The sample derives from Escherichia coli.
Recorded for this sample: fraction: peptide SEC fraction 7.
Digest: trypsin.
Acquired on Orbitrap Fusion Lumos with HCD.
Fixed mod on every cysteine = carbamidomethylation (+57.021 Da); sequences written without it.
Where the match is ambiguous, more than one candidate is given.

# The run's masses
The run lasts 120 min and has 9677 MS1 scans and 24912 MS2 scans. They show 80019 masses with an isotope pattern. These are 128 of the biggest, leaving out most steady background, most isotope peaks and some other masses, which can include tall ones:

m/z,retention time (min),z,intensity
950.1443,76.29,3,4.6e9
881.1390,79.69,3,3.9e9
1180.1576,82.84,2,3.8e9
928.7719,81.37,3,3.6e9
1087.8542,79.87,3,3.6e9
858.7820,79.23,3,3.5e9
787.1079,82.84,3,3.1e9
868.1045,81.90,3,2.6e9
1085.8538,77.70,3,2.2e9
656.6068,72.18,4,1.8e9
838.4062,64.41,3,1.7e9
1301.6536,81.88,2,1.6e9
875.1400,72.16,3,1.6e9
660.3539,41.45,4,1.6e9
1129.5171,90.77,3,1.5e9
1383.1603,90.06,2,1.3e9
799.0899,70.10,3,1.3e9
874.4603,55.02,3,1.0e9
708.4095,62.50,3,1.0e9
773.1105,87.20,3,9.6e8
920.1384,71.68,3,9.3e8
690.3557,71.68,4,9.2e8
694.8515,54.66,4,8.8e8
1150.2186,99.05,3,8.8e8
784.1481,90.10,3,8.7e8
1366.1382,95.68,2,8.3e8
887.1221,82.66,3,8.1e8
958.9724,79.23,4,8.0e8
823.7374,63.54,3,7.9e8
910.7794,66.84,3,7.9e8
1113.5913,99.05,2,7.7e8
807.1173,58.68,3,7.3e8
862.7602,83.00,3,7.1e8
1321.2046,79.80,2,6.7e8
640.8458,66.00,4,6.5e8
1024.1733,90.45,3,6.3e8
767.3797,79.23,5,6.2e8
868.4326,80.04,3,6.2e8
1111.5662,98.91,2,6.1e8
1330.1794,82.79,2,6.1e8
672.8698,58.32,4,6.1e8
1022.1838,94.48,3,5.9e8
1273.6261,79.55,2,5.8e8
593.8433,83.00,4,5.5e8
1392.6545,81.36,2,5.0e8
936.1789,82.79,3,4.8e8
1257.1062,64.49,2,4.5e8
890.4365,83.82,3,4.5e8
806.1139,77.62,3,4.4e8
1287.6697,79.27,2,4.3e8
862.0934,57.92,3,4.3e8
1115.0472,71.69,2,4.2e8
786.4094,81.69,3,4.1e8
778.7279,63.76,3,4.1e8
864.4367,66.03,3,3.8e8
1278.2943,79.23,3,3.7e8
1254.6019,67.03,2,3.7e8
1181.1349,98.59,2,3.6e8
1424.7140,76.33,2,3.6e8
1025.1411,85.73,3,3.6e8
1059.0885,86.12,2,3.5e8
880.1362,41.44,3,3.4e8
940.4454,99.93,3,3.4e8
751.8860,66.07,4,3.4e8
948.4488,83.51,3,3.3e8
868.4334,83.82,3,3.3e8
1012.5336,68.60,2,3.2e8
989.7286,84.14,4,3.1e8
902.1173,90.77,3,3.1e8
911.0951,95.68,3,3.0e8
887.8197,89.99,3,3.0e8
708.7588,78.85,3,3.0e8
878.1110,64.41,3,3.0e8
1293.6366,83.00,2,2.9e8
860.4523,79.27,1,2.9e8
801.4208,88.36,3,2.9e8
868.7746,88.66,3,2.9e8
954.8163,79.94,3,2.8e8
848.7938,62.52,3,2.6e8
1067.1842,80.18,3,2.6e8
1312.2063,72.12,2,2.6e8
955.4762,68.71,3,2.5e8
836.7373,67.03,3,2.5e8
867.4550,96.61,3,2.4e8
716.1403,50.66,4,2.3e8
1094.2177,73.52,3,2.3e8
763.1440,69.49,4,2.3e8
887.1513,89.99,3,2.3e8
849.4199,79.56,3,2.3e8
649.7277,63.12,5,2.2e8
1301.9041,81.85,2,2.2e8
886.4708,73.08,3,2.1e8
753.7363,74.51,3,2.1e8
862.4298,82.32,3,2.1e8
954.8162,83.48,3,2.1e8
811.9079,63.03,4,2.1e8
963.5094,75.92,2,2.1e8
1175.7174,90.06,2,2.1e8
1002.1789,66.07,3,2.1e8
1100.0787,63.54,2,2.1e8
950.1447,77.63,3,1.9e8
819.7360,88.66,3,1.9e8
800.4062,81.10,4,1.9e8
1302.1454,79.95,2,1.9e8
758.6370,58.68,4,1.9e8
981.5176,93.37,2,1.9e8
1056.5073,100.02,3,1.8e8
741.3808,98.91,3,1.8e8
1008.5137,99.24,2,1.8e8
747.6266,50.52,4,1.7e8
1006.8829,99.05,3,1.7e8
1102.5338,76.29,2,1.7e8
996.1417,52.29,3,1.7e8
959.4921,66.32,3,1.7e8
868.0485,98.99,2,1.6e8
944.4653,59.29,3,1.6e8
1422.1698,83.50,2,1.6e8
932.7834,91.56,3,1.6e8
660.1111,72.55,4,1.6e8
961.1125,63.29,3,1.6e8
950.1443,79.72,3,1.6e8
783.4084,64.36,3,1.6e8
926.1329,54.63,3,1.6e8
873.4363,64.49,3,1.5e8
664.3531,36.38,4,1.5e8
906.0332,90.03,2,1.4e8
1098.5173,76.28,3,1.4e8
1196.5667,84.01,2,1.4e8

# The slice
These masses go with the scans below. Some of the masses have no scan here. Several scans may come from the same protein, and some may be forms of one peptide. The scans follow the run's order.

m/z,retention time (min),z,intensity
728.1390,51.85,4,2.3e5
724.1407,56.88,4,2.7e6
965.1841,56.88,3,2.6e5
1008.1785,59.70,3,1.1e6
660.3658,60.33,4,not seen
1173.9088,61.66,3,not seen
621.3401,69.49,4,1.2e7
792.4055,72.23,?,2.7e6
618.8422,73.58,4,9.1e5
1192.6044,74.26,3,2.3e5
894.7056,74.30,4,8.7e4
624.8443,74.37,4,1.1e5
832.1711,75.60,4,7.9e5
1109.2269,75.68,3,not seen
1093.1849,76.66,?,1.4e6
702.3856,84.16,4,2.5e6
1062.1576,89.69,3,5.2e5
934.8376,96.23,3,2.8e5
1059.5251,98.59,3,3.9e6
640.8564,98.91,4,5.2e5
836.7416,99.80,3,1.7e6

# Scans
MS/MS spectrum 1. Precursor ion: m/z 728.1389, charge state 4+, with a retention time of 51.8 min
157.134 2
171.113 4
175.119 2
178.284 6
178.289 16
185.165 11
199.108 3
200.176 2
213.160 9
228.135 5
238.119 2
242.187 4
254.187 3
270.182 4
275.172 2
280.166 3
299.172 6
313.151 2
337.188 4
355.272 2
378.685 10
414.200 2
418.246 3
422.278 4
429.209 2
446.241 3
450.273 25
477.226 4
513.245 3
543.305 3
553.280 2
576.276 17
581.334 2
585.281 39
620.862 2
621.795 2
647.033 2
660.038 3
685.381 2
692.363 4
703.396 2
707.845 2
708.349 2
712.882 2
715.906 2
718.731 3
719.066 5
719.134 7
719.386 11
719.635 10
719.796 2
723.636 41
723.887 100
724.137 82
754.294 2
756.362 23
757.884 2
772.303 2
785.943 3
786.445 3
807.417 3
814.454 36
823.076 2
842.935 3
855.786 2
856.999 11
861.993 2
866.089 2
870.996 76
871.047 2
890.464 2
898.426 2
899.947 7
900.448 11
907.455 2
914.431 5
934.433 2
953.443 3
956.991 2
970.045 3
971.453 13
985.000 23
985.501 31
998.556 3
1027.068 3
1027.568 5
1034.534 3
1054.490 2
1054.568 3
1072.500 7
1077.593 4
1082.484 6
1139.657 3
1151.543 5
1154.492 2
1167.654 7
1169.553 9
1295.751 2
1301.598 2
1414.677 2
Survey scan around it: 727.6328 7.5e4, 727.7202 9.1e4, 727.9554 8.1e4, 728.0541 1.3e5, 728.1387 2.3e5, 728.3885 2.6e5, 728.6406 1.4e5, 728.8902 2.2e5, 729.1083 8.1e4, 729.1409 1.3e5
Plausible peptides: {"INAFKPTADRPFVLGLPTGGTPM(+15.99)TTYK": 0.90}
Protein: Glucosamine-6-phosphate deaminase (nagB, P0A760)
Fragment annotation:
| m/z | ion |
|---|---|
| 756.362 | y6 |
| 378.685 | y6²⁺ |
| 429.209 | y7²⁺ +T |
| 914.431 | y8 +G |
| 971.453 | y9 +G |
| 1072.500 | y10 +T |
| 1169.553 | y11 +P |
| 585.281 | y11²⁺ |
| 228.135 | b2 +IN |
| 299.172 | b3 +A |
| 446.241 | b4 +F |
| 785.943 | b14²⁺ |
| 814.454 | b15²⁺ +G |
| 543.305 | b15³⁺ |
| 870.996 | b16²⁺ +L |
| 970.045 | b18²⁺ +PT |
| 647.033 | b18³⁺ |
| 998.556 | b19²⁺ +G |
| 1027.068 | b20²⁺ +G |
| 1077.593 | b21²⁺ +T |
| 718.731 | b21³⁺ |
| 692.363 | y6-CH4SO |
| 907.455 | y9-CH4SO |
| 953.443 | y9-H2O |
| 477.226 | y9-H2O²⁺ |
| 1054.490 | y10-H2O |
| 1151.543 | y11-H2O |
| 553.280 | y11-CH4SO²⁺ |
| 576.276 | y11-H2O²⁺ |
| 861.993 | b16-H2O²⁺ |
| 418.246 | a4 |
| 723.636 | p-H2O⁴⁺ |
| 723.887 | p-NH3⁴⁺ |
| 171.113 | int LG |
| 185.165 | int VL-CO |
| 199.108 | int PT |
| 213.160 | int VL |
| 270.182 | int VLG |
| 313.151 | int PTGG |
| 414.200 | int PTGGT |
| 719.066 | b21³⁺ M+1 |
| 724.137 | p-NH3⁴⁺ M+1 |
| 786.445 | b14²⁺ M+1 |
| 1027.568 | b20²⁺ M+1 |

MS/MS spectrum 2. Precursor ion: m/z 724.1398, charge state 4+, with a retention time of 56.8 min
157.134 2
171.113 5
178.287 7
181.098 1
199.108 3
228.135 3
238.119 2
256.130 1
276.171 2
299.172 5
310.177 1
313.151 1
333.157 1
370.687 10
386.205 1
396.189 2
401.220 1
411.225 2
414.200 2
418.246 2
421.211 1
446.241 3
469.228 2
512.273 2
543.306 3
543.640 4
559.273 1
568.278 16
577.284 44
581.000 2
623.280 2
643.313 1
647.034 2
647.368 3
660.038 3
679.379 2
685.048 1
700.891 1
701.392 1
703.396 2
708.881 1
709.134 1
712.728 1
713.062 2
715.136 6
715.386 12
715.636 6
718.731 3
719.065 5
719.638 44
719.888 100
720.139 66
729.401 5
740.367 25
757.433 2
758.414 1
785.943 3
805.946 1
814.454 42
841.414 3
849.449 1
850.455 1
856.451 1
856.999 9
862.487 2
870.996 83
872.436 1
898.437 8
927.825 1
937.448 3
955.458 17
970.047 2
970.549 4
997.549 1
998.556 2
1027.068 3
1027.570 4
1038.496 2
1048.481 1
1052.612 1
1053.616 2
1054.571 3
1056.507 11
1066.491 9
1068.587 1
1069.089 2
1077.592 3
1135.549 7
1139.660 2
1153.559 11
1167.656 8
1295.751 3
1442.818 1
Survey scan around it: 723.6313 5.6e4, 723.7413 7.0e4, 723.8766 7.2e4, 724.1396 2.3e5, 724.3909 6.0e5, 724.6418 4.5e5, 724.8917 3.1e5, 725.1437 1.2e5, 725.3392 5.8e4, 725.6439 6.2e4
Relative to scan 1, the neutral mass is about 16.00 Da lighter. The peaks in common include scan 1's b15³⁺, b16²⁺, b18²⁺, b18³⁺, b19²⁺, b20²⁺, b21²⁺ and b21³⁺. Shifted by that mass, divided by the ion's charge: scan 1's y6 to 740.367, y6²⁺ to 370.687, y7²⁺ to 421.211, y8 to 898.437, y9 to 955.458.
Plausible peptides: {"INAFKPTADRPFVLGLPTGGTPMTTYK": 0.99}
Protein: Glucosamine-6-phosphate deaminase (nagB, P0A760)
Fragment annotation:
| m/z | ion |
|---|---|
| 310.177 | y2 +YK |
| 411.225 | y3 +T |
| 512.273 | y4 +T |
| 643.313 | y5 +M |
| 740.367 | y6 +P |
| 370.687 | y6²⁺ |
| 841.414 | y7 +T |
| 421.211 | y7²⁺ |
| 898.437 | y8 +G |
| 955.458 | y9 +G |
| 1056.507 | y10 +T |
| 1153.559 | y11 +P |
| 577.284 | y11²⁺ |
| 228.135 | b2 +IN |
| 299.172 | b3 +A |
| 446.241 | b4 +F |
| 729.401 | b13²⁺ |
| 785.943 | b14²⁺ +L |
| 814.454 | b15²⁺ +G |
| 543.306 | b15³⁺ |
| 870.996 | b16²⁺ +L |
| 581.000 | b16³⁺ |
| 970.047 | b18²⁺ +PT |
| 647.034 | b18³⁺ |
| 998.556 | b19²⁺ +G |
| 1027.068 | b20²⁺ +G |
| 685.048 | b20³⁺ |
| 1077.592 | b21²⁺ +T |
| 718.731 | b21³⁺ |
| 937.448 | y9-H2O |
| 469.228 | y9-H2O²⁺ |
| 1038.496 | y10-H2O |
| 1135.549 | y11-H2O |
| 568.278 | y11-H2O²⁺ |
| 805.946 | b15-NH3²⁺ |
| 862.487 | b16-NH3²⁺ |
| 1068.587 | b21-H2O²⁺ |
| 1069.089 | b21-NH3²⁺ |
| 418.246 | a4 |
| 719.638 | p-H2O⁴⁺ |
| 719.888 | p-NH3⁴⁺ |
| 171.113 | int LG |
| 181.098 | int PT-H2O |
| 199.108 | int PT |
| 238.119 | int PTG-H2O |
| 256.130 | int PTG |
| 276.171 | int FK |
| 313.151 | int PTGG |
| 333.157 | int NAF |
| 414.200 | int PTGGT |
| 543.640 | b15³⁺ M+1 |
| 647.368 | b18³⁺ M+1 |
| 719.065 | b21³⁺ M+1 |
| 720.139 | p-NH3⁴⁺ M+1 |
| 970.549 | b18²⁺ M+1 |
| 1027.570 | b20²⁺ M+1 |

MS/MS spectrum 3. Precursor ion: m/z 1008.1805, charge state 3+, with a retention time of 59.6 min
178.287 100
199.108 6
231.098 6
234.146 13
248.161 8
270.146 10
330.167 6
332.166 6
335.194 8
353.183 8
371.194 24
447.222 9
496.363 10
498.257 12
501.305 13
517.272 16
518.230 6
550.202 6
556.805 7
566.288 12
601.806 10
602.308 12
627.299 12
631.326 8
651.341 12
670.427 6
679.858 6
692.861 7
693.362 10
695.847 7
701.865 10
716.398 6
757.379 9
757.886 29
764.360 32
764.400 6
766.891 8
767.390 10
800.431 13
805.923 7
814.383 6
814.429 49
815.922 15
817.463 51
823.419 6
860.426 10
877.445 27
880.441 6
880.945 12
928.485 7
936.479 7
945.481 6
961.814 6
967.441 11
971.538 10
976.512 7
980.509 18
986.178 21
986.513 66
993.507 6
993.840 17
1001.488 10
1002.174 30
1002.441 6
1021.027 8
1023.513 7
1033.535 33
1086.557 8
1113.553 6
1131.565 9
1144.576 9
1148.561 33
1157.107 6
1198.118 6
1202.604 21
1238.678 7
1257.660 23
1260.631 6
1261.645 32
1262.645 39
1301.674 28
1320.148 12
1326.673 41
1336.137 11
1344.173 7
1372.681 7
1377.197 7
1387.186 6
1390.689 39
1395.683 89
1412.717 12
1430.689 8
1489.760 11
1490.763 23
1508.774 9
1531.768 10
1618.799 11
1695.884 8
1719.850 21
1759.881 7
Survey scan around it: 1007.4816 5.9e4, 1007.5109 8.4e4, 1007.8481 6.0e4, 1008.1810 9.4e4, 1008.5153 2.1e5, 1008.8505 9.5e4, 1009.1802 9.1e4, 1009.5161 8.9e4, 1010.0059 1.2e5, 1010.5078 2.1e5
Plausible peptides: {"TPATPDQAEKQPLHIPFAIELYDNEGK": 0.90}
Protein: Aminopeptidase N (pepN, P04825)
Fragment annotation:
| m/z | ion |
|---|---|
| 447.222 | y4 |
| 967.441 | y8 |
| 1395.683 | y12 |
| 1508.774 | y13 +I |
| 823.419 | y14²⁺ +H |
| 928.485 | y16²⁺ +PL |
| 1326.673 | y23²⁺ |
| 1377.197 | y24²⁺ +T |
| 1412.717 | y25²⁺ +A |
| 199.108 | b2 +TP |
| 270.146 | b3 +A |
| 371.194 | b4 +T |
| 757.886 | b14²⁺ |
| 814.429 | b15²⁺ +I |
| 1490.763 | y13-H2O |
| 353.183 | b4-H2O |
| 764.360 | b8-H2O |
| 805.923 | b15-NH3²⁺ |
| 1002.174 | p-H2O³⁺ |
Likely also present: RILLSSM(+15.99)PGCAVTEVEIDGVLHEYSTK (3+, m/z 1007.51): y2 248.161, y3 335.194, b4 496.363, y4 498.257, y5 627.299, b6 670.427, b7 817.463, y7 877.445, b9 971.538, y8 976.512, y9 1033.535, b10 1131.565, y10 1148.561, b11 1202.604, y11 1261.645, b12 1301.674, y12 1390.689, y13 1489.760, b14 1531.768, y14 1618.799, y15 1719.850, b16 1759.881

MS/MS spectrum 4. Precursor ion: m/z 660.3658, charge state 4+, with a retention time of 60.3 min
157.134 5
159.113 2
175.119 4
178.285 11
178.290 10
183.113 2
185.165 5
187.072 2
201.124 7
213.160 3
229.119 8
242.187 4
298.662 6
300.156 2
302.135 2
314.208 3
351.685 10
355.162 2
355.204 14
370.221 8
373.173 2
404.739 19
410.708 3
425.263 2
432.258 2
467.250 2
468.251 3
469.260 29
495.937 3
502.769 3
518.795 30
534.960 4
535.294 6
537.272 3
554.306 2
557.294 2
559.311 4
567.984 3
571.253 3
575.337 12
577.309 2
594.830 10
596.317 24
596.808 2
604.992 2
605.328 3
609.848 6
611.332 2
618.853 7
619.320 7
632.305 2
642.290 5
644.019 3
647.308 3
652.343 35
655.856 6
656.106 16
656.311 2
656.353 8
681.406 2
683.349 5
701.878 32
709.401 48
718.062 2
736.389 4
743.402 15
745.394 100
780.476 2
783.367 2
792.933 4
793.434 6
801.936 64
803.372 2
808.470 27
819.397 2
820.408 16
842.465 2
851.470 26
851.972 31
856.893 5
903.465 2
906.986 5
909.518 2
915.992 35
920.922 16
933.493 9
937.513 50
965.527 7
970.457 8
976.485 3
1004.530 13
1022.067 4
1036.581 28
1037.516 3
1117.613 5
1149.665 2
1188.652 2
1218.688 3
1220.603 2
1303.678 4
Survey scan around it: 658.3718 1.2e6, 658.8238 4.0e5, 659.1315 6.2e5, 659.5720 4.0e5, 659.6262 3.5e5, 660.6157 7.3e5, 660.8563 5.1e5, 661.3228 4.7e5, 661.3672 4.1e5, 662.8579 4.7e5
Plausible peptides: {"RVNPELVEVLSVDALAIHEEHLR": 0.99}
Protein: Glutamate synthase [NADPH] large chain (gltB, P09831)
Fragment annotation:
| m/z | ion |
|---|---|
| 175.119 | y1 +R |
| 425.263 | y3 +HL |
| 554.306 | y4 +E |
| 683.349 | y5 +E |
| 820.408 | y6 +H |
| 410.708 | y6²⁺ |
| 933.493 | y7 +I |
| 467.250 | y7²⁺ |
| 1004.530 | y8 +A |
| 502.769 | y8²⁺ |
| 1117.613 | y9 +L |
| 559.311 | y9²⁺ |
| 1188.652 | y10 +A |
| 594.830 | y10²⁺ |
| 1303.678 | y11 +D |
| 652.343 | y11²⁺ |
| 701.878 | y12²⁺ +V |
| 468.251 | y12³⁺ |
| 745.394 | y13²⁺ +S |
| 801.936 | y14²⁺ +L |
| 534.960 | y14³⁺ |
| 851.470 | y15²⁺ +V |
| 567.984 | y15³⁺ |
| 915.992 | y16²⁺ +E |
| 965.527 | y17²⁺ +V |
| 644.019 | y17³⁺ |
| 1022.067 | y18²⁺ +L |
| 370.221 | b3 +RVN |
| 596.317 | b5 +PE |
| 298.662 | b5²⁺ |
| 709.401 | b6 +L |
| 355.204 | b6²⁺ |
| 808.470 | b7 +V |
| 404.739 | b7²⁺ |
| 937.513 | b8 +E |
| 469.260 | b8²⁺ |
| 1036.581 | b9 +V |
| 518.795 | b9²⁺ |
| 1149.665 | b10 +L |
| 575.337 | b10²⁺ |
| 618.853 | b11²⁺ +S |
| 736.389 | y13-H2O²⁺ |
| 792.933 | y14-H2O²⁺ |
| 842.465 | y15-H2O²⁺ |
| 906.986 | y16-H2O²⁺ |
| 1218.688 | b11-H2O |
| 609.848 | b11-H2O²⁺ |
| 681.406 | a6 |
| 780.476 | a7 |
| 909.518 | a8 |
| 656.106 | p-NH3⁴⁺ |
| 183.113 | int LS-H2O |
| 185.165 | int LV-CO |
| 187.072 | int DA |
| 201.124 | int LS |
| 213.160 | int LV |
| 229.119 | int VE |
| 300.156 | int DAL |
| 302.135 | int SVD |
| 373.173 | int SVDA |
| 535.294 | y14³⁺ M+1 |
| 656.353 | p-NH3⁴⁺ M+1 |
| 793.434 | y14-H2O²⁺ M+1 |
| 851.972 | y15²⁺ M+1 |

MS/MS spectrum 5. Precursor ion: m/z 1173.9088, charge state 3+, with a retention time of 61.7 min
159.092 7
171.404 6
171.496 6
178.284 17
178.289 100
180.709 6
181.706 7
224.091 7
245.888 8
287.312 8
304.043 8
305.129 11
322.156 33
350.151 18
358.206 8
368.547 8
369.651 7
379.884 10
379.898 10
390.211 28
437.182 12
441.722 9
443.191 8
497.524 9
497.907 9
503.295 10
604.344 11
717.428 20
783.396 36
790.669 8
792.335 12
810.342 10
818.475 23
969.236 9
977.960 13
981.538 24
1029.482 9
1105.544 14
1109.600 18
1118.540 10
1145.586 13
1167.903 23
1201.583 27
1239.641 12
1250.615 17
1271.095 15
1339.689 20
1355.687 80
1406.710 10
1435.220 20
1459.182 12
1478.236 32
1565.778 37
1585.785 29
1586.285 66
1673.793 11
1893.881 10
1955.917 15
Plausible peptides: {"WYSQSGTPIVTVKDDYNPETEQYTLTISQR": 0.90}
Protein: Aminopeptidase N (pepN, P04825)
Fragment annotation:
| m/z | ion |
|---|---|
| 390.211 | y3 +SQR |
| 503.295 | y4 +I |
| 604.344 | y5 +T |
| 717.428 | y6 +L |
| 818.475 | y7 +T |
| 981.538 | y8 +Y |
| 1109.600 | y9 +Q |
| 1339.689 | y11 +TE |
| 1565.778 | y13 +PE |
| 783.396 | y13²⁺ |
| 1250.615 | y21²⁺ |
| 1355.687 | y23²⁺ +PI |
| 1478.236 | y26²⁺ +SGT |
| 1585.785 | y28²⁺ +SQ |
| 350.151 | b2 +WY |
| 437.182 | b3 +S |
| 810.342 | b7 |
| 977.960 | b17²⁺ |
| 792.335 | b7-H2O |
| 322.156 | a2 |
| 1167.903 | p-H2O³⁺ |
| 159.092 | immonium W |
| 1586.285 | y28²⁺ M+1 |

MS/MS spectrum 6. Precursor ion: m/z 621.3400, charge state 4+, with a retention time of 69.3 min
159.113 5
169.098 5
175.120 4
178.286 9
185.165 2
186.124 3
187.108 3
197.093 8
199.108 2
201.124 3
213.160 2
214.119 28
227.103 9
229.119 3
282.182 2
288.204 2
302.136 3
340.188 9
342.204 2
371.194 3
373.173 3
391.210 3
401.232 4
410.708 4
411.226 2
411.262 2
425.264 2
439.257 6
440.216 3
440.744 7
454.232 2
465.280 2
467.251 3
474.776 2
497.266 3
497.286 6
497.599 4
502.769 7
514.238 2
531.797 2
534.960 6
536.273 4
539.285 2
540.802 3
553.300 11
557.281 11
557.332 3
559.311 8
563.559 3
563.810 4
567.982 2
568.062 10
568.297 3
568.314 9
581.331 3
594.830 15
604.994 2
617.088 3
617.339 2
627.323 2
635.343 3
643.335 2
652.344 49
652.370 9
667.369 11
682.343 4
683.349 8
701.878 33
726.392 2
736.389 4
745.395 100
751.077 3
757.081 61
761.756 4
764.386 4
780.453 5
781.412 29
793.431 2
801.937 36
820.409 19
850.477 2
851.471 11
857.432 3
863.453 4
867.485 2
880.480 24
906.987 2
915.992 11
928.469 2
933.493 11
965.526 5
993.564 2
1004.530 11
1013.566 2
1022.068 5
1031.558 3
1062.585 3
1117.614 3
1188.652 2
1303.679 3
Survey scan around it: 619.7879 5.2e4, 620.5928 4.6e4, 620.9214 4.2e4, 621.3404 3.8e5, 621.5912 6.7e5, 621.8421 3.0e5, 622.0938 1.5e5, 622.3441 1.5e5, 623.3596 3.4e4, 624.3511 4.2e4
Relative to scan 4, this peptide measures about 156.10 Da lighter. The peaks in common include scan 4's y13²⁺, y14²⁺, y14³⁺, y15²⁺, y15³⁺, y16²⁺, y17²⁺ and y18²⁺. Moved by the same mass: scan 4's b3 to 214.119 (b2 here), b5 to 440.216 (b4 here), b6 to 553.300 (b5 here), b7 to 652.370 (b6 here), b8 to 781.412 (b7 here).
Plausible peptides: {"VNPELVEVLSVDALAIHEEHLR": 0.99}
Protein: Glutamate synthase [NADPH] large chain (gltB, P09831)
Fragment annotation:
| m/z | ion |
|---|---|
| 175.120 | y1 +R |
| 288.204 | y2 +L |
| 425.264 | y3 +H |
| 683.349 | y5 +EE |
| 820.409 | y6 +H |
| 410.708 | y6²⁺ |
| 933.493 | y7 +I |
| 467.251 | y7²⁺ |
| 1004.530 | y8 +A |
| 502.769 | y8²⁺ |
| 1117.614 | y9 +L |
| 559.311 | y9²⁺ |
| 1188.652 | y10 +A |
| 594.830 | y10²⁺ |
| 1303.679 | y11 +D |
| 652.344 | y11²⁺ |
| 701.878 | y12²⁺ +V |
| 745.395 | y13²⁺ +S |
| 497.266 | y13³⁺ |
| 801.937 | y14²⁺ +L |
| 534.960 | y14³⁺ |
| 851.471 | y15²⁺ +V |
| 567.982 | y15³⁺ |
| 915.992 | y16²⁺ +E |
| 965.526 | y17²⁺ +V |
| 1022.068 | y18²⁺ +L |
| 757.081 | y20³⁺ +PE |
| 568.062 | y20⁴⁺ |
| 214.119 | b2 +VN |
| 440.216 | b4 +PE |
| 553.300 | b5 +L |
| 652.370 | b6 +V |
| 781.412 | b7 +E |
| 880.480 | b8 +V |
| 993.564 | b9 +L |
| 643.335 | y11-H2O²⁺ |
| 736.389 | y13-H2O²⁺ |
| 906.987 | y16-H2O²⁺ |
| 197.093 | b2-NH3 |
| 536.273 | b5-NH3 |
| 635.343 | b6-NH3 |
| 764.386 | b7-NH3 |
| 863.453 | b8-NH3 |
| 1062.585 | b10-H2O |
| 186.124 | a2 |
| 617.088 | p-NH3⁴⁺ |
| 159.113 | int SV-CO |
| 169.098 | int SV-H2O |
| 185.165 | int LV-CO |
| 187.108 | int SV |
| 199.108 | int PE-CO |
| 201.124 | int LS |
| 213.160 | int LV |
| 227.103 | int PE |
| 229.119 | int VE |
| 302.136 | int SVD |
| 340.188 | int PEL |
| 342.204 | int ELV |
| 371.194 | int DALA |
| 373.173 | int SVDA |
| 439.257 | int PELV |
| 454.232 | int NPEL |
| 568.297 | int PELVE |
| 667.369 | int PELVEV |
| 497.599 | y13³⁺ M+1 |
| 568.314 | y20⁴⁺ M+1 |
| 617.339 | p-NH3⁴⁺ M+1 |

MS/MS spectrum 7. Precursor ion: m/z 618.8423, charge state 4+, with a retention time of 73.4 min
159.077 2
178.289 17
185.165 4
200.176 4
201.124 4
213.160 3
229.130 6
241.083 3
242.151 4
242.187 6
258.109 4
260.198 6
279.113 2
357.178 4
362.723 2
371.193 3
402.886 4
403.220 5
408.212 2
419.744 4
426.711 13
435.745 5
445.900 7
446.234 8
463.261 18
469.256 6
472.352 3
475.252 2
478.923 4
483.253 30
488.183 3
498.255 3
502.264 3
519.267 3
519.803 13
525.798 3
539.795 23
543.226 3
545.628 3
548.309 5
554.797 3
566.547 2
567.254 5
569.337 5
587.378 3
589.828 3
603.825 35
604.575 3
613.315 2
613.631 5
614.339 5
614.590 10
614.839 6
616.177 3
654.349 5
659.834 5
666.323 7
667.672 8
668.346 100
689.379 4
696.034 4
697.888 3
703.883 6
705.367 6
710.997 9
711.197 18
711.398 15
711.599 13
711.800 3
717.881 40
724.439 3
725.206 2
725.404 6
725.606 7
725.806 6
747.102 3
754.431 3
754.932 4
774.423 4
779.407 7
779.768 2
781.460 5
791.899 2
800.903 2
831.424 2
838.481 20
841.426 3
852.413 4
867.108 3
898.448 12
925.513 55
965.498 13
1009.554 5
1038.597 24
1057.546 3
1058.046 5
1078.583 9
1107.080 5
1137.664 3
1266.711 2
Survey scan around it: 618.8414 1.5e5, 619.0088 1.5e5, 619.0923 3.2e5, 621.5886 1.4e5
Plausible peptides: {"HNRPFEAIIQEVISGGHDLVLK": 0.99}
Protein: Universal stress protein E (uspE, P0AAC2)
Fragment annotation:
| m/z | ion |
|---|---|
| 260.198 | y2 +LK |
| 472.352 | y4 +LV |
| 587.378 | y5 +D |
| 724.439 | y6 +H |
| 362.723 | y6²⁺ |
| 242.151 | y6³⁺ |
| 781.460 | y7 +G |
| 838.481 | y8 +G |
| 419.744 | y8²⁺ |
| 925.513 | y9 +S |
| 463.261 | y9²⁺ |
| 1038.597 | y10 +I |
| 519.803 | y10²⁺ |
| 1137.664 | y11 +V |
| 569.337 | y11²⁺ |
| 1266.711 | y12 +E |
| 697.888 | y13²⁺ +Q |
| 754.431 | y14²⁺ +I |
| 408.212 | b3 +HNR |
| 852.413 | b7 |
| 426.711 | b7²⁺ |
| 965.498 | b8 +I |
| 483.253 | b8²⁺ |
| 1078.583 | b9 +I |
| 539.795 | b9²⁺ |
| 603.825 | b10²⁺ +Q |
| 402.886 | b10³⁺ |
| 668.346 | b11²⁺ +E |
| 445.900 | b11³⁺ |
| 717.881 | b12²⁺ +V |
| 478.923 | b12³⁺ |
| 774.423 | b13²⁺ +I |
| 545.628 | b14³⁺ +S |
| 667.672 | b18³⁺ |
| 1057.546 | b19²⁺ +L |
| 705.367 | b19³⁺ |
| 1107.080 | b20²⁺ +V |
| 242.187 | y2-H2O |
| 689.379 | y13-NH3²⁺ |
| 659.834 | b11-NH3²⁺ |
| 614.339 | p-H2O⁴⁺ |
| 614.590 | p-NH3⁴⁺ |
| 185.165 | int VI-CO |
| 201.124 | int IS |
| 213.160 | int VI |
| 258.109 | int QE |
| 357.178 | int QEV |
| 371.193 | int IQE |
| 403.220 | b10³⁺ M+1 |
| 446.234 | b11³⁺ M+1 |
| 614.839 | p-NH3⁴⁺ M+1 |
| 754.932 | y14²⁺ M+1 |
| 1058.046 | b19²⁺ M+1 |

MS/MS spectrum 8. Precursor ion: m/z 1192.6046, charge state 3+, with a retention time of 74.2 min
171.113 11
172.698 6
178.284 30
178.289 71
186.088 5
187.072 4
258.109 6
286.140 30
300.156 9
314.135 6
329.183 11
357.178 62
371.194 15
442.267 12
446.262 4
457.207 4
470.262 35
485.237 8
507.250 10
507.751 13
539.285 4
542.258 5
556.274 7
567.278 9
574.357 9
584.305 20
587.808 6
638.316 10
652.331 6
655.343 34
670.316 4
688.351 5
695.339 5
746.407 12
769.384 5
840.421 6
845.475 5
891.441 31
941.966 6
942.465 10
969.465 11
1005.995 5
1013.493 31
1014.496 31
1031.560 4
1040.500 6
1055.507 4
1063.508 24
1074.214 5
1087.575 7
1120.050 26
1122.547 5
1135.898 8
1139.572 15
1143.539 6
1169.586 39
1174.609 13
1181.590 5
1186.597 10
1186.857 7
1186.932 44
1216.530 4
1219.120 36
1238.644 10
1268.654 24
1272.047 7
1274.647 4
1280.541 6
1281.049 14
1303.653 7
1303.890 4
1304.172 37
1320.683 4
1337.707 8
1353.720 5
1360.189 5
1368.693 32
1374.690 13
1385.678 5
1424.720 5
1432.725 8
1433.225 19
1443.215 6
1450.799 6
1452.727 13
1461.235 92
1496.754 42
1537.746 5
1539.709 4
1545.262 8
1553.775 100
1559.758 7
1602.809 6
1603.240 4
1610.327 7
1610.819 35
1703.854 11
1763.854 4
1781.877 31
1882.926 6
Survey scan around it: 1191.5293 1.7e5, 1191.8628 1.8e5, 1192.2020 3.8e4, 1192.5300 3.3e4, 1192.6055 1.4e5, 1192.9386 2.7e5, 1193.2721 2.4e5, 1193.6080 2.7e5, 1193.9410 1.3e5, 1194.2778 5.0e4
Plausible peptides: {"AVDAINAGQEAVVVLDQTPFYAESGGQVGDKGELK": 0.99}
Protein: Alanine--tRNA ligase (alaS, P00957)
Fragment annotation:
| m/z | ion |
|---|---|
| 446.262 | y4 |
| 574.357 | y5 +K |
| 746.407 | y7 +GD |
| 845.475 | y8 +V |
| 1087.575 | y11 +GGQ |
| 1174.609 | y12 +S |
| 587.808 | y12²⁺ |
| 1303.653 | y13 +E |
| 652.331 | y13²⁺ |
| 1374.690 | y14 +A |
| 1537.746 | y15 +Y |
| 769.384 | y15²⁺ |
| 1781.877 | y17 +PF |
| 891.441 | y17²⁺ |
| 1882.926 | y18 +T |
| 941.966 | y18²⁺ |
| 1005.995 | y19²⁺ +Q |
| 1063.508 | y20²⁺ +D |
| 1120.050 | y21²⁺ +L |
| 1169.586 | y22²⁺ +V |
| 1219.120 | y23²⁺ +V |
| 1268.654 | y24²⁺ +V |
| 1304.172 | y25²⁺ +A |
| 1368.693 | y26²⁺ +E |
| 1432.725 | y27²⁺ +Q |
| 1461.235 | y28²⁺ +G |
| 1496.754 | y29²⁺ +A |
| 1553.775 | y30²⁺ +N |
| 1610.327 | y31²⁺ +I |
| 1135.898 | y33³⁺ +DA |
| 171.113 | b2 +AV |
| 286.140 | b3 +D |
| 357.178 | b4 +A |
| 470.262 | b5 +I |
| 584.305 | b6 +N |
| 655.343 | b7 +A |
| 840.421 | b9 +GQ |
| 969.465 | b10 +E |
| 1040.500 | b11 +A |
| 1139.572 | b12 +V |
| 1238.644 | b13 +V |
| 1337.707 | b14 +V |
| 1450.799 | b15 +L |
| 1763.854 | y17-H2O |
| 1360.189 | y26-NH3²⁺ |
| 1452.727 | y28-NH3²⁺ |
| 1545.262 | y30-NH3²⁺ |
| 567.278 | b6-NH3 |
| 638.316 | b7-NH3 |
| 695.339 | b8-NH3 |
| 1122.547 | b12-NH3 |
| 1320.683 | b14-NH3 |
| 329.183 | a4 |
| 442.267 | a5 |
| 1186.597 | p-H2O³⁺ |
| 1186.932 | p-NH3³⁺ |
| 186.088 | int NA |
| 187.072 | int DA |
| 258.109 | int QE |
| 300.156 | int DAI |
| 942.465 | y18²⁺ M+1 |
| 1433.225 | y27²⁺ M+1 |

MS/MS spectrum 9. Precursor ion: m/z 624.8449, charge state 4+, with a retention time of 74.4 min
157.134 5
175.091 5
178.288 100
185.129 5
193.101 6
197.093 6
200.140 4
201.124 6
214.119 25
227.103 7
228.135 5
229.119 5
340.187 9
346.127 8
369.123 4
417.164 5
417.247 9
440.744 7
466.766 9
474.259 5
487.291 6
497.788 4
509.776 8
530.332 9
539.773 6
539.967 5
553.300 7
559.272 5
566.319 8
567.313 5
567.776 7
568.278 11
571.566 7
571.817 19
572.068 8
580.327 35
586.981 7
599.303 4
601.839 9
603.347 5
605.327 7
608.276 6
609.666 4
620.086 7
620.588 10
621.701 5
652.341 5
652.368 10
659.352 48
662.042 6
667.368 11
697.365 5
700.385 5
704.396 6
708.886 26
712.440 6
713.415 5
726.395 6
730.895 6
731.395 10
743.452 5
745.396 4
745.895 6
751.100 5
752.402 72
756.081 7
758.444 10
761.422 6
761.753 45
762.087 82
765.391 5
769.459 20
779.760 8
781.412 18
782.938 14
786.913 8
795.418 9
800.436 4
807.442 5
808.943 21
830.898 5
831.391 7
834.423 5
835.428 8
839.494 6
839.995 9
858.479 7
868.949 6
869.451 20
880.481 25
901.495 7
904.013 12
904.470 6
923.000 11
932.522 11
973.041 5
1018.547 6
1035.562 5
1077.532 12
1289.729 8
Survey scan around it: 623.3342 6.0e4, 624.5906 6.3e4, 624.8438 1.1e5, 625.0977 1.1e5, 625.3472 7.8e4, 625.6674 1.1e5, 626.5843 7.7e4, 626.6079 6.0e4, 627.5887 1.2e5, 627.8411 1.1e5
Plausible peptides: {"VNPELVEVLSVDALAIHE(+14.02)EHLR": 0.45, "VNPELVEVLSVDALAIHEE(+14.02)HLR": 0.40}
The fragments leave the site open.
Protein: Glutamate synthase [NADPH] large chain (gltB, P09831)
Fragment annotation for the first candidate:
| m/z | ion |
|---|---|
| 697.365 | y5 |
| 834.423 | y6 +H |
| 474.259 | y7²⁺ +I |
| 1018.547 | y8 +A |
| 509.776 | y8²⁺ |
| 340.187 | y8³⁺ |
| 566.319 | y9²⁺ +L |
| 601.839 | y10²⁺ +A |
| 659.352 | y11²⁺ +D |
| 708.886 | y12²⁺ +V |
| 752.402 | y13²⁺ +S |
| 808.943 | y14²⁺ +L |
| 858.479 | y15²⁺ +V |
| 923.000 | y16²⁺ +E |
| 761.753 | y20³⁺ |
| 571.566 | y20⁴⁺ |
| 214.119 | b2 +VN |
| 553.300 | b5 +PEL |
| 652.368 | b6 +V |
| 781.412 | b7 +E |
| 880.481 | b8 +V |
| 800.436 | y14-NH3²⁺ |
| 197.093 | b2-NH3 |
| 620.588 | p-NH3⁴⁺ |
| 667.368 | int PELVEV |
| 762.087 | y20³⁺ M+1 |

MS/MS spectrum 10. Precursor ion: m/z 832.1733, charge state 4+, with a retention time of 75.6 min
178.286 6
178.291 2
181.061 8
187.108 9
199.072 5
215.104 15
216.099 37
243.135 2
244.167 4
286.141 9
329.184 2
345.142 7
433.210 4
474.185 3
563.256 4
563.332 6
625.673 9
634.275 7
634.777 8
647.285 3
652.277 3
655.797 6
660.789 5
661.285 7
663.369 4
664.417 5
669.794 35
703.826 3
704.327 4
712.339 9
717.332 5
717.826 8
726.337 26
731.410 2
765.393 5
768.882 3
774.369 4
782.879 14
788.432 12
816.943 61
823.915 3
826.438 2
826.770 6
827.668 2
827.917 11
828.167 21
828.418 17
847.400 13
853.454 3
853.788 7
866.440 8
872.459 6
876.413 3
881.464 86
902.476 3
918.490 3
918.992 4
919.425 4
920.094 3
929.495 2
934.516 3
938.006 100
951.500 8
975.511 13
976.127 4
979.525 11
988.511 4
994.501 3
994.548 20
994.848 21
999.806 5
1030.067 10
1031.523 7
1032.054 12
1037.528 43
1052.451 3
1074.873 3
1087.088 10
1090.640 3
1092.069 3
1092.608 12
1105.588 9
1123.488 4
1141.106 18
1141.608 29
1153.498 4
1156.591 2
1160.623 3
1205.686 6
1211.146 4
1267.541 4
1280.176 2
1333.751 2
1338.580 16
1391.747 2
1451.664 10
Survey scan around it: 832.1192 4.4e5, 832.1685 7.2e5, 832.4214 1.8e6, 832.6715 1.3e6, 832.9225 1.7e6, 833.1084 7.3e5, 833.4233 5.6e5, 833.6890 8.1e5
Plausible peptides: {"SQEEFFHTFNALLEGNQQIILTSDRYPK": 0.99}
Protein: Chromosomal replication initiator protein DnaA (dnaA, P03004)
Fragment annotation:
| m/z | ion |
|---|---|
| 244.167 | y2 +PK |
| 563.332 | y4 +RY |
| 765.393 | y6 +SD |
| 866.440 | y7 +T |
| 979.525 | y8 +L |
| 1092.608 | y9 +I |
| 1205.686 | y10 +I |
| 1333.751 | y11 +Q |
| 731.410 | y12²⁺ +Q |
| 788.432 | y13²⁺ +N |
| 816.943 | y14²⁺ +G |
| 881.464 | y15²⁺ +E |
| 938.006 | y16²⁺ +L |
| 625.673 | y16³⁺ |
| 994.548 | y17²⁺ +L |
| 663.369 | y17³⁺ |
| 1030.067 | y18²⁺ +A |
| 1087.088 | y19²⁺ +N |
| 1160.623 | y20²⁺ +F |
| 1211.146 | y21²⁺ +T |
| 853.454 | y22³⁺ +H |
| 902.476 | y23³⁺ +F |
| 951.500 | y24³⁺ +F |
| 1037.528 | y26³⁺ +EE |
| 216.099 | b2 +SQ |
| 345.142 | b3 +E |
| 474.185 | b4 +E |
| 1153.498 | b9 |
| 1267.541 | b10 +N |
| 634.275 | b10²⁺ |
| 1338.580 | b11 +A |
| 669.794 | b11²⁺ |
| 1451.664 | b12 +L |
| 726.337 | b12²⁺ |
| 782.879 | b13²⁺ +L |
| 847.400 | b14²⁺ +E |
| 872.459 | y15-H2O²⁺ |
| 929.495 | y16-NH3²⁺ |
| 199.072 | b2-NH3 |
| 660.789 | b11-H2O²⁺ |
| 661.285 | b11-NH3²⁺ |
| 717.332 | b12-H2O²⁺ |
| 717.826 | b12-NH3²⁺ |
| 774.369 | b13-NH3²⁺ |
| 827.668 | p-H2O⁴⁺ |
| 827.917 | p-NH3⁴⁺ |
| 243.135 | int LE |
| 634.777 | b10²⁺ M+1 |
| 828.167 | p-NH3⁴⁺ M+1 |
| 828.418 | p-NH3⁴⁺ M+2 |
| 853.788 | y22³⁺ M+1 |

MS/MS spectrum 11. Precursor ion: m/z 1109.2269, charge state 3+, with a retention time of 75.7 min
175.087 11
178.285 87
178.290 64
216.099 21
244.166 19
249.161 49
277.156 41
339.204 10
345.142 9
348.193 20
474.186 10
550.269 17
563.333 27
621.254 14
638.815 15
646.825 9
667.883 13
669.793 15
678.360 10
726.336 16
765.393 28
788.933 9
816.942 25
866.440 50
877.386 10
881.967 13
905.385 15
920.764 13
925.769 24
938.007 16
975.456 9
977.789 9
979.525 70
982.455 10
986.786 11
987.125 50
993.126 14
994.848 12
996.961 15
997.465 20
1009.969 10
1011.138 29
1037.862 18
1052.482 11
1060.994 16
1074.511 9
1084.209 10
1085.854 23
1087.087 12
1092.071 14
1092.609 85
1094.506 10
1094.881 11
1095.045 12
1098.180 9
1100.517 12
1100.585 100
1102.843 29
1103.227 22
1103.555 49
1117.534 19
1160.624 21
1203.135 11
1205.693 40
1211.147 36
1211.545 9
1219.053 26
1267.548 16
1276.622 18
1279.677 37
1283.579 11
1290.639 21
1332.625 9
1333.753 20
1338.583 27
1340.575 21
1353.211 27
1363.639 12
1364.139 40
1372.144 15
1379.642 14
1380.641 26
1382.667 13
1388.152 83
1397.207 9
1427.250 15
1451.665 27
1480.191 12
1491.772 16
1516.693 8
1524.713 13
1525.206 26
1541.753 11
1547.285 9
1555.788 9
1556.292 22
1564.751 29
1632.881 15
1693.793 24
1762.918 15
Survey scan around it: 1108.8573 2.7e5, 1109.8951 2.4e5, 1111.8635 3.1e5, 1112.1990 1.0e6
The same neutral mass as scan 10, in a different charge state and at about the same time. Shared peaks include that scan's y9, y10, y11, y14²⁺, y16²⁺, y19²⁺, y20²⁺ and y21²⁺.
Plausible peptides: {"SQEEFFHTFNALLEGNQQIILTSDRYPK": 0.99}
Protein: Chromosomal replication initiator protein DnaA (dnaA, P03004)
Fragment annotation:
| m/z | ion |
|---|---|
| 244.166 | y2 +PK |
| 563.333 | y4 +RY |
| 678.360 | y5 +D |
| 765.393 | y6 +S |
| 866.440 | y7 +T |
| 979.525 | y8 +L |
| 1092.609 | y9 +I |
| 1205.693 | y10 +I |
| 1333.753 | y11 +Q |
| 1632.881 | y14 +GNQ |
| 816.942 | y14²⁺ |
| 938.007 | y16²⁺ +LE |
| 1087.087 | y19²⁺ +NAL |
| 1160.624 | y20²⁺ +F |
| 1211.147 | y21²⁺ +T |
| 1279.677 | y22²⁺ +H |
| 1353.211 | y23²⁺ +F |
| 1555.788 | y26²⁺ +EEF |
| 216.099 | b2 +SQ |
| 345.142 | b3 +E |
| 474.186 | b4 +E |
| 621.254 | b5 +F |
| 905.385 | b7 +FH |
| 1267.548 | b10 +TFN |
| 1338.583 | b11 +A |
| 669.793 | b11²⁺ |
| 1451.665 | b12 +L |
| 726.336 | b12²⁺ |
| 1564.751 | b13 +L |
| 1693.793 | b14 +E |
| 996.961 | b17²⁺ +GNQ |
| 1060.994 | b18²⁺ +Q |
| 1117.534 | b19²⁺ +I |
| 1541.753 | b26²⁺ |
| 1547.285 | y26-NH3²⁺ |
| 1052.482 | b18-NH3²⁺ |
| 877.386 | a7 |
| 1103.227 | p-H2O³⁺ |
| 1103.555 | p-NH3³⁺ |
| 997.465 | b17²⁺ M+1 |
| 1556.292 | y26²⁺ M+1 |

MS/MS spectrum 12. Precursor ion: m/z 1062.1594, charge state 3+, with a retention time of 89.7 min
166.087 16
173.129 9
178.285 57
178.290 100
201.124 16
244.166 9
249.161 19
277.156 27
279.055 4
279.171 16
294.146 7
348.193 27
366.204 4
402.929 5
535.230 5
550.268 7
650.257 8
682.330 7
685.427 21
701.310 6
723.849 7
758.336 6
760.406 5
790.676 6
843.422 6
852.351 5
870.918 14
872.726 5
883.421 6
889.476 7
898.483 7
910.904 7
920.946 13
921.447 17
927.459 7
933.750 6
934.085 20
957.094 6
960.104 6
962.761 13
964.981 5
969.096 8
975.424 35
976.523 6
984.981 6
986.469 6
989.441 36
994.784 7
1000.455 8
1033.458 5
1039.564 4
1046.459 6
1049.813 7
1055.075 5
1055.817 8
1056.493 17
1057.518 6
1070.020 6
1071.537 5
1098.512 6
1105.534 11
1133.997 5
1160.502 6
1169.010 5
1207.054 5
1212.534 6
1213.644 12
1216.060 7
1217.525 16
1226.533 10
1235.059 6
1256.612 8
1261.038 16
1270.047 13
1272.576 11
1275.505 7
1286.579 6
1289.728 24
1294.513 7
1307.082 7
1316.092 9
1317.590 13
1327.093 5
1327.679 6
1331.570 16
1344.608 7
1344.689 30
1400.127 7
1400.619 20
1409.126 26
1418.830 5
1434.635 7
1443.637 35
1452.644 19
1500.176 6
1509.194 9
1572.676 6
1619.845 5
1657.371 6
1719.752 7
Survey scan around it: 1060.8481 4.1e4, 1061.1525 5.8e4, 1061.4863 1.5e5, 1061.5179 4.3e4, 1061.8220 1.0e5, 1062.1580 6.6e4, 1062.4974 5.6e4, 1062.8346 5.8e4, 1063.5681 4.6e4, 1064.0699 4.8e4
Plausible peptides: {"N(+0.98)FFDHVDIPAENINLLNGNAPDIDAECR": 0.85}
Protein: Glucosamine-6-phosphate deaminase (nagB, P0A760)
Fragment annotation:
| m/z | ion |
|---|---|
| 535.230 | y4 |
| 650.257 | y5 +D |
| 975.424 | y8 +PDI |
| 1046.459 | y9 +A |
| 1160.502 | y10 +N |
| 1217.525 | y11 +G |
| 1331.570 | y12 +N |
| 989.441 | b8 |
| 1286.579 | b11 +PAE |
| 1400.619 | b12 +N |
| 870.918 | b15²⁺ +INL |
| 927.459 | b16²⁺ +L |
| 1070.020 | b19²⁺ +NGN |
| 1105.534 | b20²⁺ +A |
| 1056.493 | p-NH3³⁺ |

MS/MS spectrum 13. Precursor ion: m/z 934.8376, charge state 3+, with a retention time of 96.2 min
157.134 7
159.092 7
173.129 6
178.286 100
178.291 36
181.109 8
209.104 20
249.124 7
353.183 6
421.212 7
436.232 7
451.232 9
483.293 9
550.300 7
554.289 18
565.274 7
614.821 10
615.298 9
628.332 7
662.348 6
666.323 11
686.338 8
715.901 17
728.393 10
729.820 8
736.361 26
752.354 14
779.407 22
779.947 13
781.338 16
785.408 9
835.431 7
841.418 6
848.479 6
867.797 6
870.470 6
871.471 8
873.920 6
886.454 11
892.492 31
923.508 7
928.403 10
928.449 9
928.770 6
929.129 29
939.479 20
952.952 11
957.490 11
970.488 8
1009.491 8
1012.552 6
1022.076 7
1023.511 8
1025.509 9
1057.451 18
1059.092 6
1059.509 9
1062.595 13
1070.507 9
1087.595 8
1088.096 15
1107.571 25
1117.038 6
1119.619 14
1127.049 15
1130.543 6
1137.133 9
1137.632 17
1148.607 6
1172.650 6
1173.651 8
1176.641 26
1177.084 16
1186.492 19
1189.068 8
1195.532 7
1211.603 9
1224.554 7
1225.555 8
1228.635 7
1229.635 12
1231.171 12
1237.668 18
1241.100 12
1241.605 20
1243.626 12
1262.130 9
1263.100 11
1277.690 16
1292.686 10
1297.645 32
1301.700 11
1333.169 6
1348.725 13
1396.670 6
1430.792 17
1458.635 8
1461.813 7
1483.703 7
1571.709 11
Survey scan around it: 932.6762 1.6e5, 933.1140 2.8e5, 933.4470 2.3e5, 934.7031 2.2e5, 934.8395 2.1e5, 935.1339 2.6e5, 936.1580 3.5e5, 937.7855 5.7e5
Plausible peptides: {"ETAALEAVTAPSTVIATGGGIILTEFNR": 0.99}
Protein: Shikimate kinase 2 (aroL, P0A6E3)
Fragment annotation:
| m/z | ion |
|---|---|
| 436.232 | y3 +FNR |
| 565.274 | y4 +E |
| 666.323 | y5 +T |
| 779.407 | y6 +L |
| 892.492 | y7 +I |
| 1062.595 | y9 +GI |
| 1119.619 | y10 +G |
| 1176.641 | y11 +G |
| 1277.690 | y12 +T |
| 1348.725 | y13 +A |
| 1461.813 | y14 +I |
| 923.508 | y18²⁺ |
| 1059.092 | y21²⁺ +VTA |
| 615.298 | b6 |
| 686.338 | b7 +A |
| 785.408 | b8 +V |
| 886.454 | b9 +T |
| 957.490 | b10 +A |
| 939.479 | b10-H2O |
Likely also present: GYLMSGDLVIVTQGDVMSTVGSTNTTR (3+, m/z 934.80): y7 736.361, y8 835.431, y10 1023.511, b11 1148.607

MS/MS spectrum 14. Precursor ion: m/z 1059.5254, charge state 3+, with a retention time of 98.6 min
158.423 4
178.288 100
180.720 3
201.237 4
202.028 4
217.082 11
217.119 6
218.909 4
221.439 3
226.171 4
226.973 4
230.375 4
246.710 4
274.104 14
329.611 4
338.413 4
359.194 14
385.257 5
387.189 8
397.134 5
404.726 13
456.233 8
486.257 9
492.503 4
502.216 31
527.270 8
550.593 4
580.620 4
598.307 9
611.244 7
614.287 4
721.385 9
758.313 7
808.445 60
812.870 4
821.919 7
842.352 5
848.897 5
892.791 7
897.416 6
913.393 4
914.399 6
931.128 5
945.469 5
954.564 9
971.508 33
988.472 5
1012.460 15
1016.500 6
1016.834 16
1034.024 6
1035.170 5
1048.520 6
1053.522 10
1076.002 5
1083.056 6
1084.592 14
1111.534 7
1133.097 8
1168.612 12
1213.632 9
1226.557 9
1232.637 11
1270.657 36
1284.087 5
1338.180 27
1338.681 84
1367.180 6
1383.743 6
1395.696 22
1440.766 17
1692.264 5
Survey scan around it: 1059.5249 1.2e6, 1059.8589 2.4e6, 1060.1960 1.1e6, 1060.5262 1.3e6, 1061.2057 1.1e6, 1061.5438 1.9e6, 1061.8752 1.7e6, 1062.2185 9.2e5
Plausible peptides: {"TDGLDPDQAVVDFYSLGLGEIYPIAASHGR": 0.99}
Protein: GTPase Der (der, P0A6P6)
Fragment annotation:
| m/z | ion |
|---|---|
| 456.233 | y4 |
| 527.270 | y5 +A |
| 598.307 | y6 +A |
| 808.445 | y8 +PI |
| 404.726 | y8²⁺ |
| 971.508 | y9 +Y |
| 486.257 | y9²⁺ |
| 1084.592 | y10 +I |
| 1213.632 | y11 +E |
| 1270.657 | y12 +G |
| 1383.743 | y13 +L |
| 1440.766 | y14 +G |
| 1083.056 | y20²⁺ |
| 1338.180 | y25²⁺ |
| 1395.696 | y26²⁺ +D |
| 217.082 | b2 +TD |
| 274.104 | b3 +G |
| 387.189 | b4 +L |
| 502.216 | b5 +D |
| 842.352 | b8 +PDQ |
| 913.393 | b9 +A |
| 1012.460 | b10 +V |
| 1111.534 | b11 +V |
| 1226.557 | b12 +D |
| 359.194 | a4 |
| 1053.522 | p-H2O³⁺ |
| 1338.681 | y25²⁺ M+1 |

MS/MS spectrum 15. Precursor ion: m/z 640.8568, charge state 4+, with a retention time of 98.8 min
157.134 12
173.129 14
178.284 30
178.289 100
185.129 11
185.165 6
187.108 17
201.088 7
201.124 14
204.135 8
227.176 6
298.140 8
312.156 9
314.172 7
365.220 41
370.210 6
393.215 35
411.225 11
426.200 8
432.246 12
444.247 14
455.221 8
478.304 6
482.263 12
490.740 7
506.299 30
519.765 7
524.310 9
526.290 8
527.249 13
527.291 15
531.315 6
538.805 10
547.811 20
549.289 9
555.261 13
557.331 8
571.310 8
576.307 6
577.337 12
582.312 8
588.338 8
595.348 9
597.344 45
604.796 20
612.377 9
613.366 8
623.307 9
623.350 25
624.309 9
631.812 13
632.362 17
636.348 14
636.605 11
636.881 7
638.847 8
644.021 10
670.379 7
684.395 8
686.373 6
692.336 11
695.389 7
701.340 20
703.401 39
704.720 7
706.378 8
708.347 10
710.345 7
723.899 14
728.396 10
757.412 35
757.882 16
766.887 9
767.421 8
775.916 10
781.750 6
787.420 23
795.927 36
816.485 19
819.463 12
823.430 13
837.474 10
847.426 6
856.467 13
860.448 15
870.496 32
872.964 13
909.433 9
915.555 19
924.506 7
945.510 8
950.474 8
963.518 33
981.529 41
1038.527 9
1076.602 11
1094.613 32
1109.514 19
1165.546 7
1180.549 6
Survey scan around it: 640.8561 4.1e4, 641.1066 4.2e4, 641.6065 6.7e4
Plausible peptides: {"TM(+15.99)VDDLKNQLGSTIIVLATVVEGK": 0.90}
Protein: Alanine--tRNA ligase (alaS, P00957)
Fragment annotation:
| m/z | ion |
|---|---|
| 204.135 | y2 +GK |
| 432.246 | y4 +VE |
| 531.315 | y5 +V |
| 632.362 | y6 +T |
| 703.401 | y7 +A |
| 816.485 | y8 +L |
| 915.555 | y9 +V |
| 710.345 | b13²⁺ |
| 766.887 | b14²⁺ +I |
| 823.430 | b15²⁺ +I |
| 872.964 | b16²⁺ +V |
| 187.108 | y2-NH3 |
| 686.373 | y7-NH3 |
| 701.340 | b13-H2O²⁺ |
| 757.882 | b14-H2O²⁺ |
| 636.348 | p-H2O⁴⁺ |

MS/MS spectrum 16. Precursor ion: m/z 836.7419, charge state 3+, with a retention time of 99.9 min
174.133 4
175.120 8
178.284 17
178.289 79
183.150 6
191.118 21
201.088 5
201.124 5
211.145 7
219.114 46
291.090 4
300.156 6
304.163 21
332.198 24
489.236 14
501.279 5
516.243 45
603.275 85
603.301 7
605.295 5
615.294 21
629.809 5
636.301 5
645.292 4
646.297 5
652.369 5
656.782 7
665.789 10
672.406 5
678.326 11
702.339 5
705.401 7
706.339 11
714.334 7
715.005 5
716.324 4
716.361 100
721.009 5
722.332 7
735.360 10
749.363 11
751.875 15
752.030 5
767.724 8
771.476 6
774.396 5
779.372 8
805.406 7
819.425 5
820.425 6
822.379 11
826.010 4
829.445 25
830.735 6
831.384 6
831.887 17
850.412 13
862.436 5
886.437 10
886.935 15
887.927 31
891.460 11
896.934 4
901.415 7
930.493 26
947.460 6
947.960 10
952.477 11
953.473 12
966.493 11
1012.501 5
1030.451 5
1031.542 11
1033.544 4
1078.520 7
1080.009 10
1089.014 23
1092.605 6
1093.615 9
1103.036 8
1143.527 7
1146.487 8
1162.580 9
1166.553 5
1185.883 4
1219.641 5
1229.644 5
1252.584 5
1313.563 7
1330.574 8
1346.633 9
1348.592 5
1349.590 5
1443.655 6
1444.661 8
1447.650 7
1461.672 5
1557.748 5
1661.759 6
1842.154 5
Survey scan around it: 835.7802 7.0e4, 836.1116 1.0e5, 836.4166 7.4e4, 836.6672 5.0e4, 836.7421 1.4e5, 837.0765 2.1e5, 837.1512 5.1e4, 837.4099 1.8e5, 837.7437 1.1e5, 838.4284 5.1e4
Plausible peptides: {"AFLPIYDFSYEMTTLLSPDER": 0.99}
Protein: Universal stress protein E (uspE, P0AAC2)
Fragment annotation:
| m/z | ion |
|---|---|
| 175.120 | y1 +R |
| 304.163 | y2 +E |
| 516.243 | y4 +PD |
| 603.275 | y5 +S |
| 716.361 | y6 +L |
| 829.445 | y7 +L |
| 930.493 | y8 +T |
| 1031.542 | y9 +T |
| 1162.580 | y10 +M |
| 1089.014 | y18²⁺ |
| 219.114 | b2 +AF |
| 332.198 | b3 +L |
| 705.401 | b6 +PIY |
| 820.425 | b7 +D |
| 1346.633 | b11 |
| 1080.009 | y18-H2O²⁺ |
| 1661.759 | b14-H2O |
| 191.118 | a2 |
| 830.735 | p-H2O³⁺ |
| 183.150 | int LP-CO |
| 201.124 | int LS |
| 211.145 | int LP |
| 489.236 | int PIYD |
| 636.301 | int PIYDF |

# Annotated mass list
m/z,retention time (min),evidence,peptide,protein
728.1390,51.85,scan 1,INAFKPTADRPFVLGLPTGGTPM(+15.99)TTYK,nagB
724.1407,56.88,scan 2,INAFKPTADRPFVLGLPTGGTPMTTYK,nagB
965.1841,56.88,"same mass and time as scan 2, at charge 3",INAFKPTADRPFVLGLPTGGTPMTTYK,nagB
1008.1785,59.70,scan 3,TPATPDQAEKQPLHIPFAIELYDNEGK,pepN
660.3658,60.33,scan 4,RVNPELVEVLSVDALAIHEEHLR,gltB
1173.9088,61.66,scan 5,WYSQSGTPIVTVKDDYNPETEQYTLTISQR,pepN
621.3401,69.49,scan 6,VNPELVEVLSVDALAIHEEHLR,gltB
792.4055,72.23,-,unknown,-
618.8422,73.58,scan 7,HNRPFEAIIQEVISGGHDLVLK,uspE
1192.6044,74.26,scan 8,AVDAINAGQEAVVVLDQTPFYAESGGQVGDKGELK,alaS
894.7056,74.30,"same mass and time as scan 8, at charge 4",AVDAINAGQEAVVVLDQTPFYAESGGQVGDKGELK,alaS
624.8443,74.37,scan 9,VNPELVEVLSVDALAIHE(+14.02)EHLR (site uncertain),gltB
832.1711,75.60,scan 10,SQEEFFHTFNALLEGNQQIILTSDRYPK,dnaA
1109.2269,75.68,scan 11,SQEEFFHTFNALLEGNQQIILTSDRYPK,dnaA
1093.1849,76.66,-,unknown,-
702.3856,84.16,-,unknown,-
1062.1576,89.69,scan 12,N(+0.98)FFDHVDIPAENINLLNGNAPDIDAECR,nagB
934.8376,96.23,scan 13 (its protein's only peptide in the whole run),ETAALEAVTAPSTVIATGGGIILTEFNR,aroL (rests on one peptide)
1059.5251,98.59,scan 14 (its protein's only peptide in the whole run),TDGLDPDQAVVDFYSLGLGEIYPIAASHGR,der (rests on one peptide)
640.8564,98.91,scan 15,TM(+15.99)VDDLKNQLGSTIIVLATVVEGK,alaS
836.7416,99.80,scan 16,AFLPIYDFSYEMTTLLSPDER,uspE

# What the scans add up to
- Scans 1, 2 and 12: 2 peptides of Glucosamine-6-phosphate deaminase (nagB, P0A760). These scans cover residues 24-50 and 92-119 of its 266 residues.
- Scans 3 and 5: 2 peptides of Aminopeptidase N (pepN, P04825). These scans cover residues 439-495 of its 870 residues.
- Scans 4, 6 and 9: 2 peptides of Glutamate synthase [NADPH] large chain (gltB, P09831). These scans cover residues 1406-1428 of its 1486 residues.
- Scans 7 and 16: 2 peptides of Universal stress protein E (uspE, P0AAC2). These scans cover residues 37-57 and 93-114 of its 316 residues.
- Scans 8 and 15: 2 peptides of Alanine--tRNA ligase (alaS, P00957). These scans cover residues 479-513 and 788-811 of its 876 residues.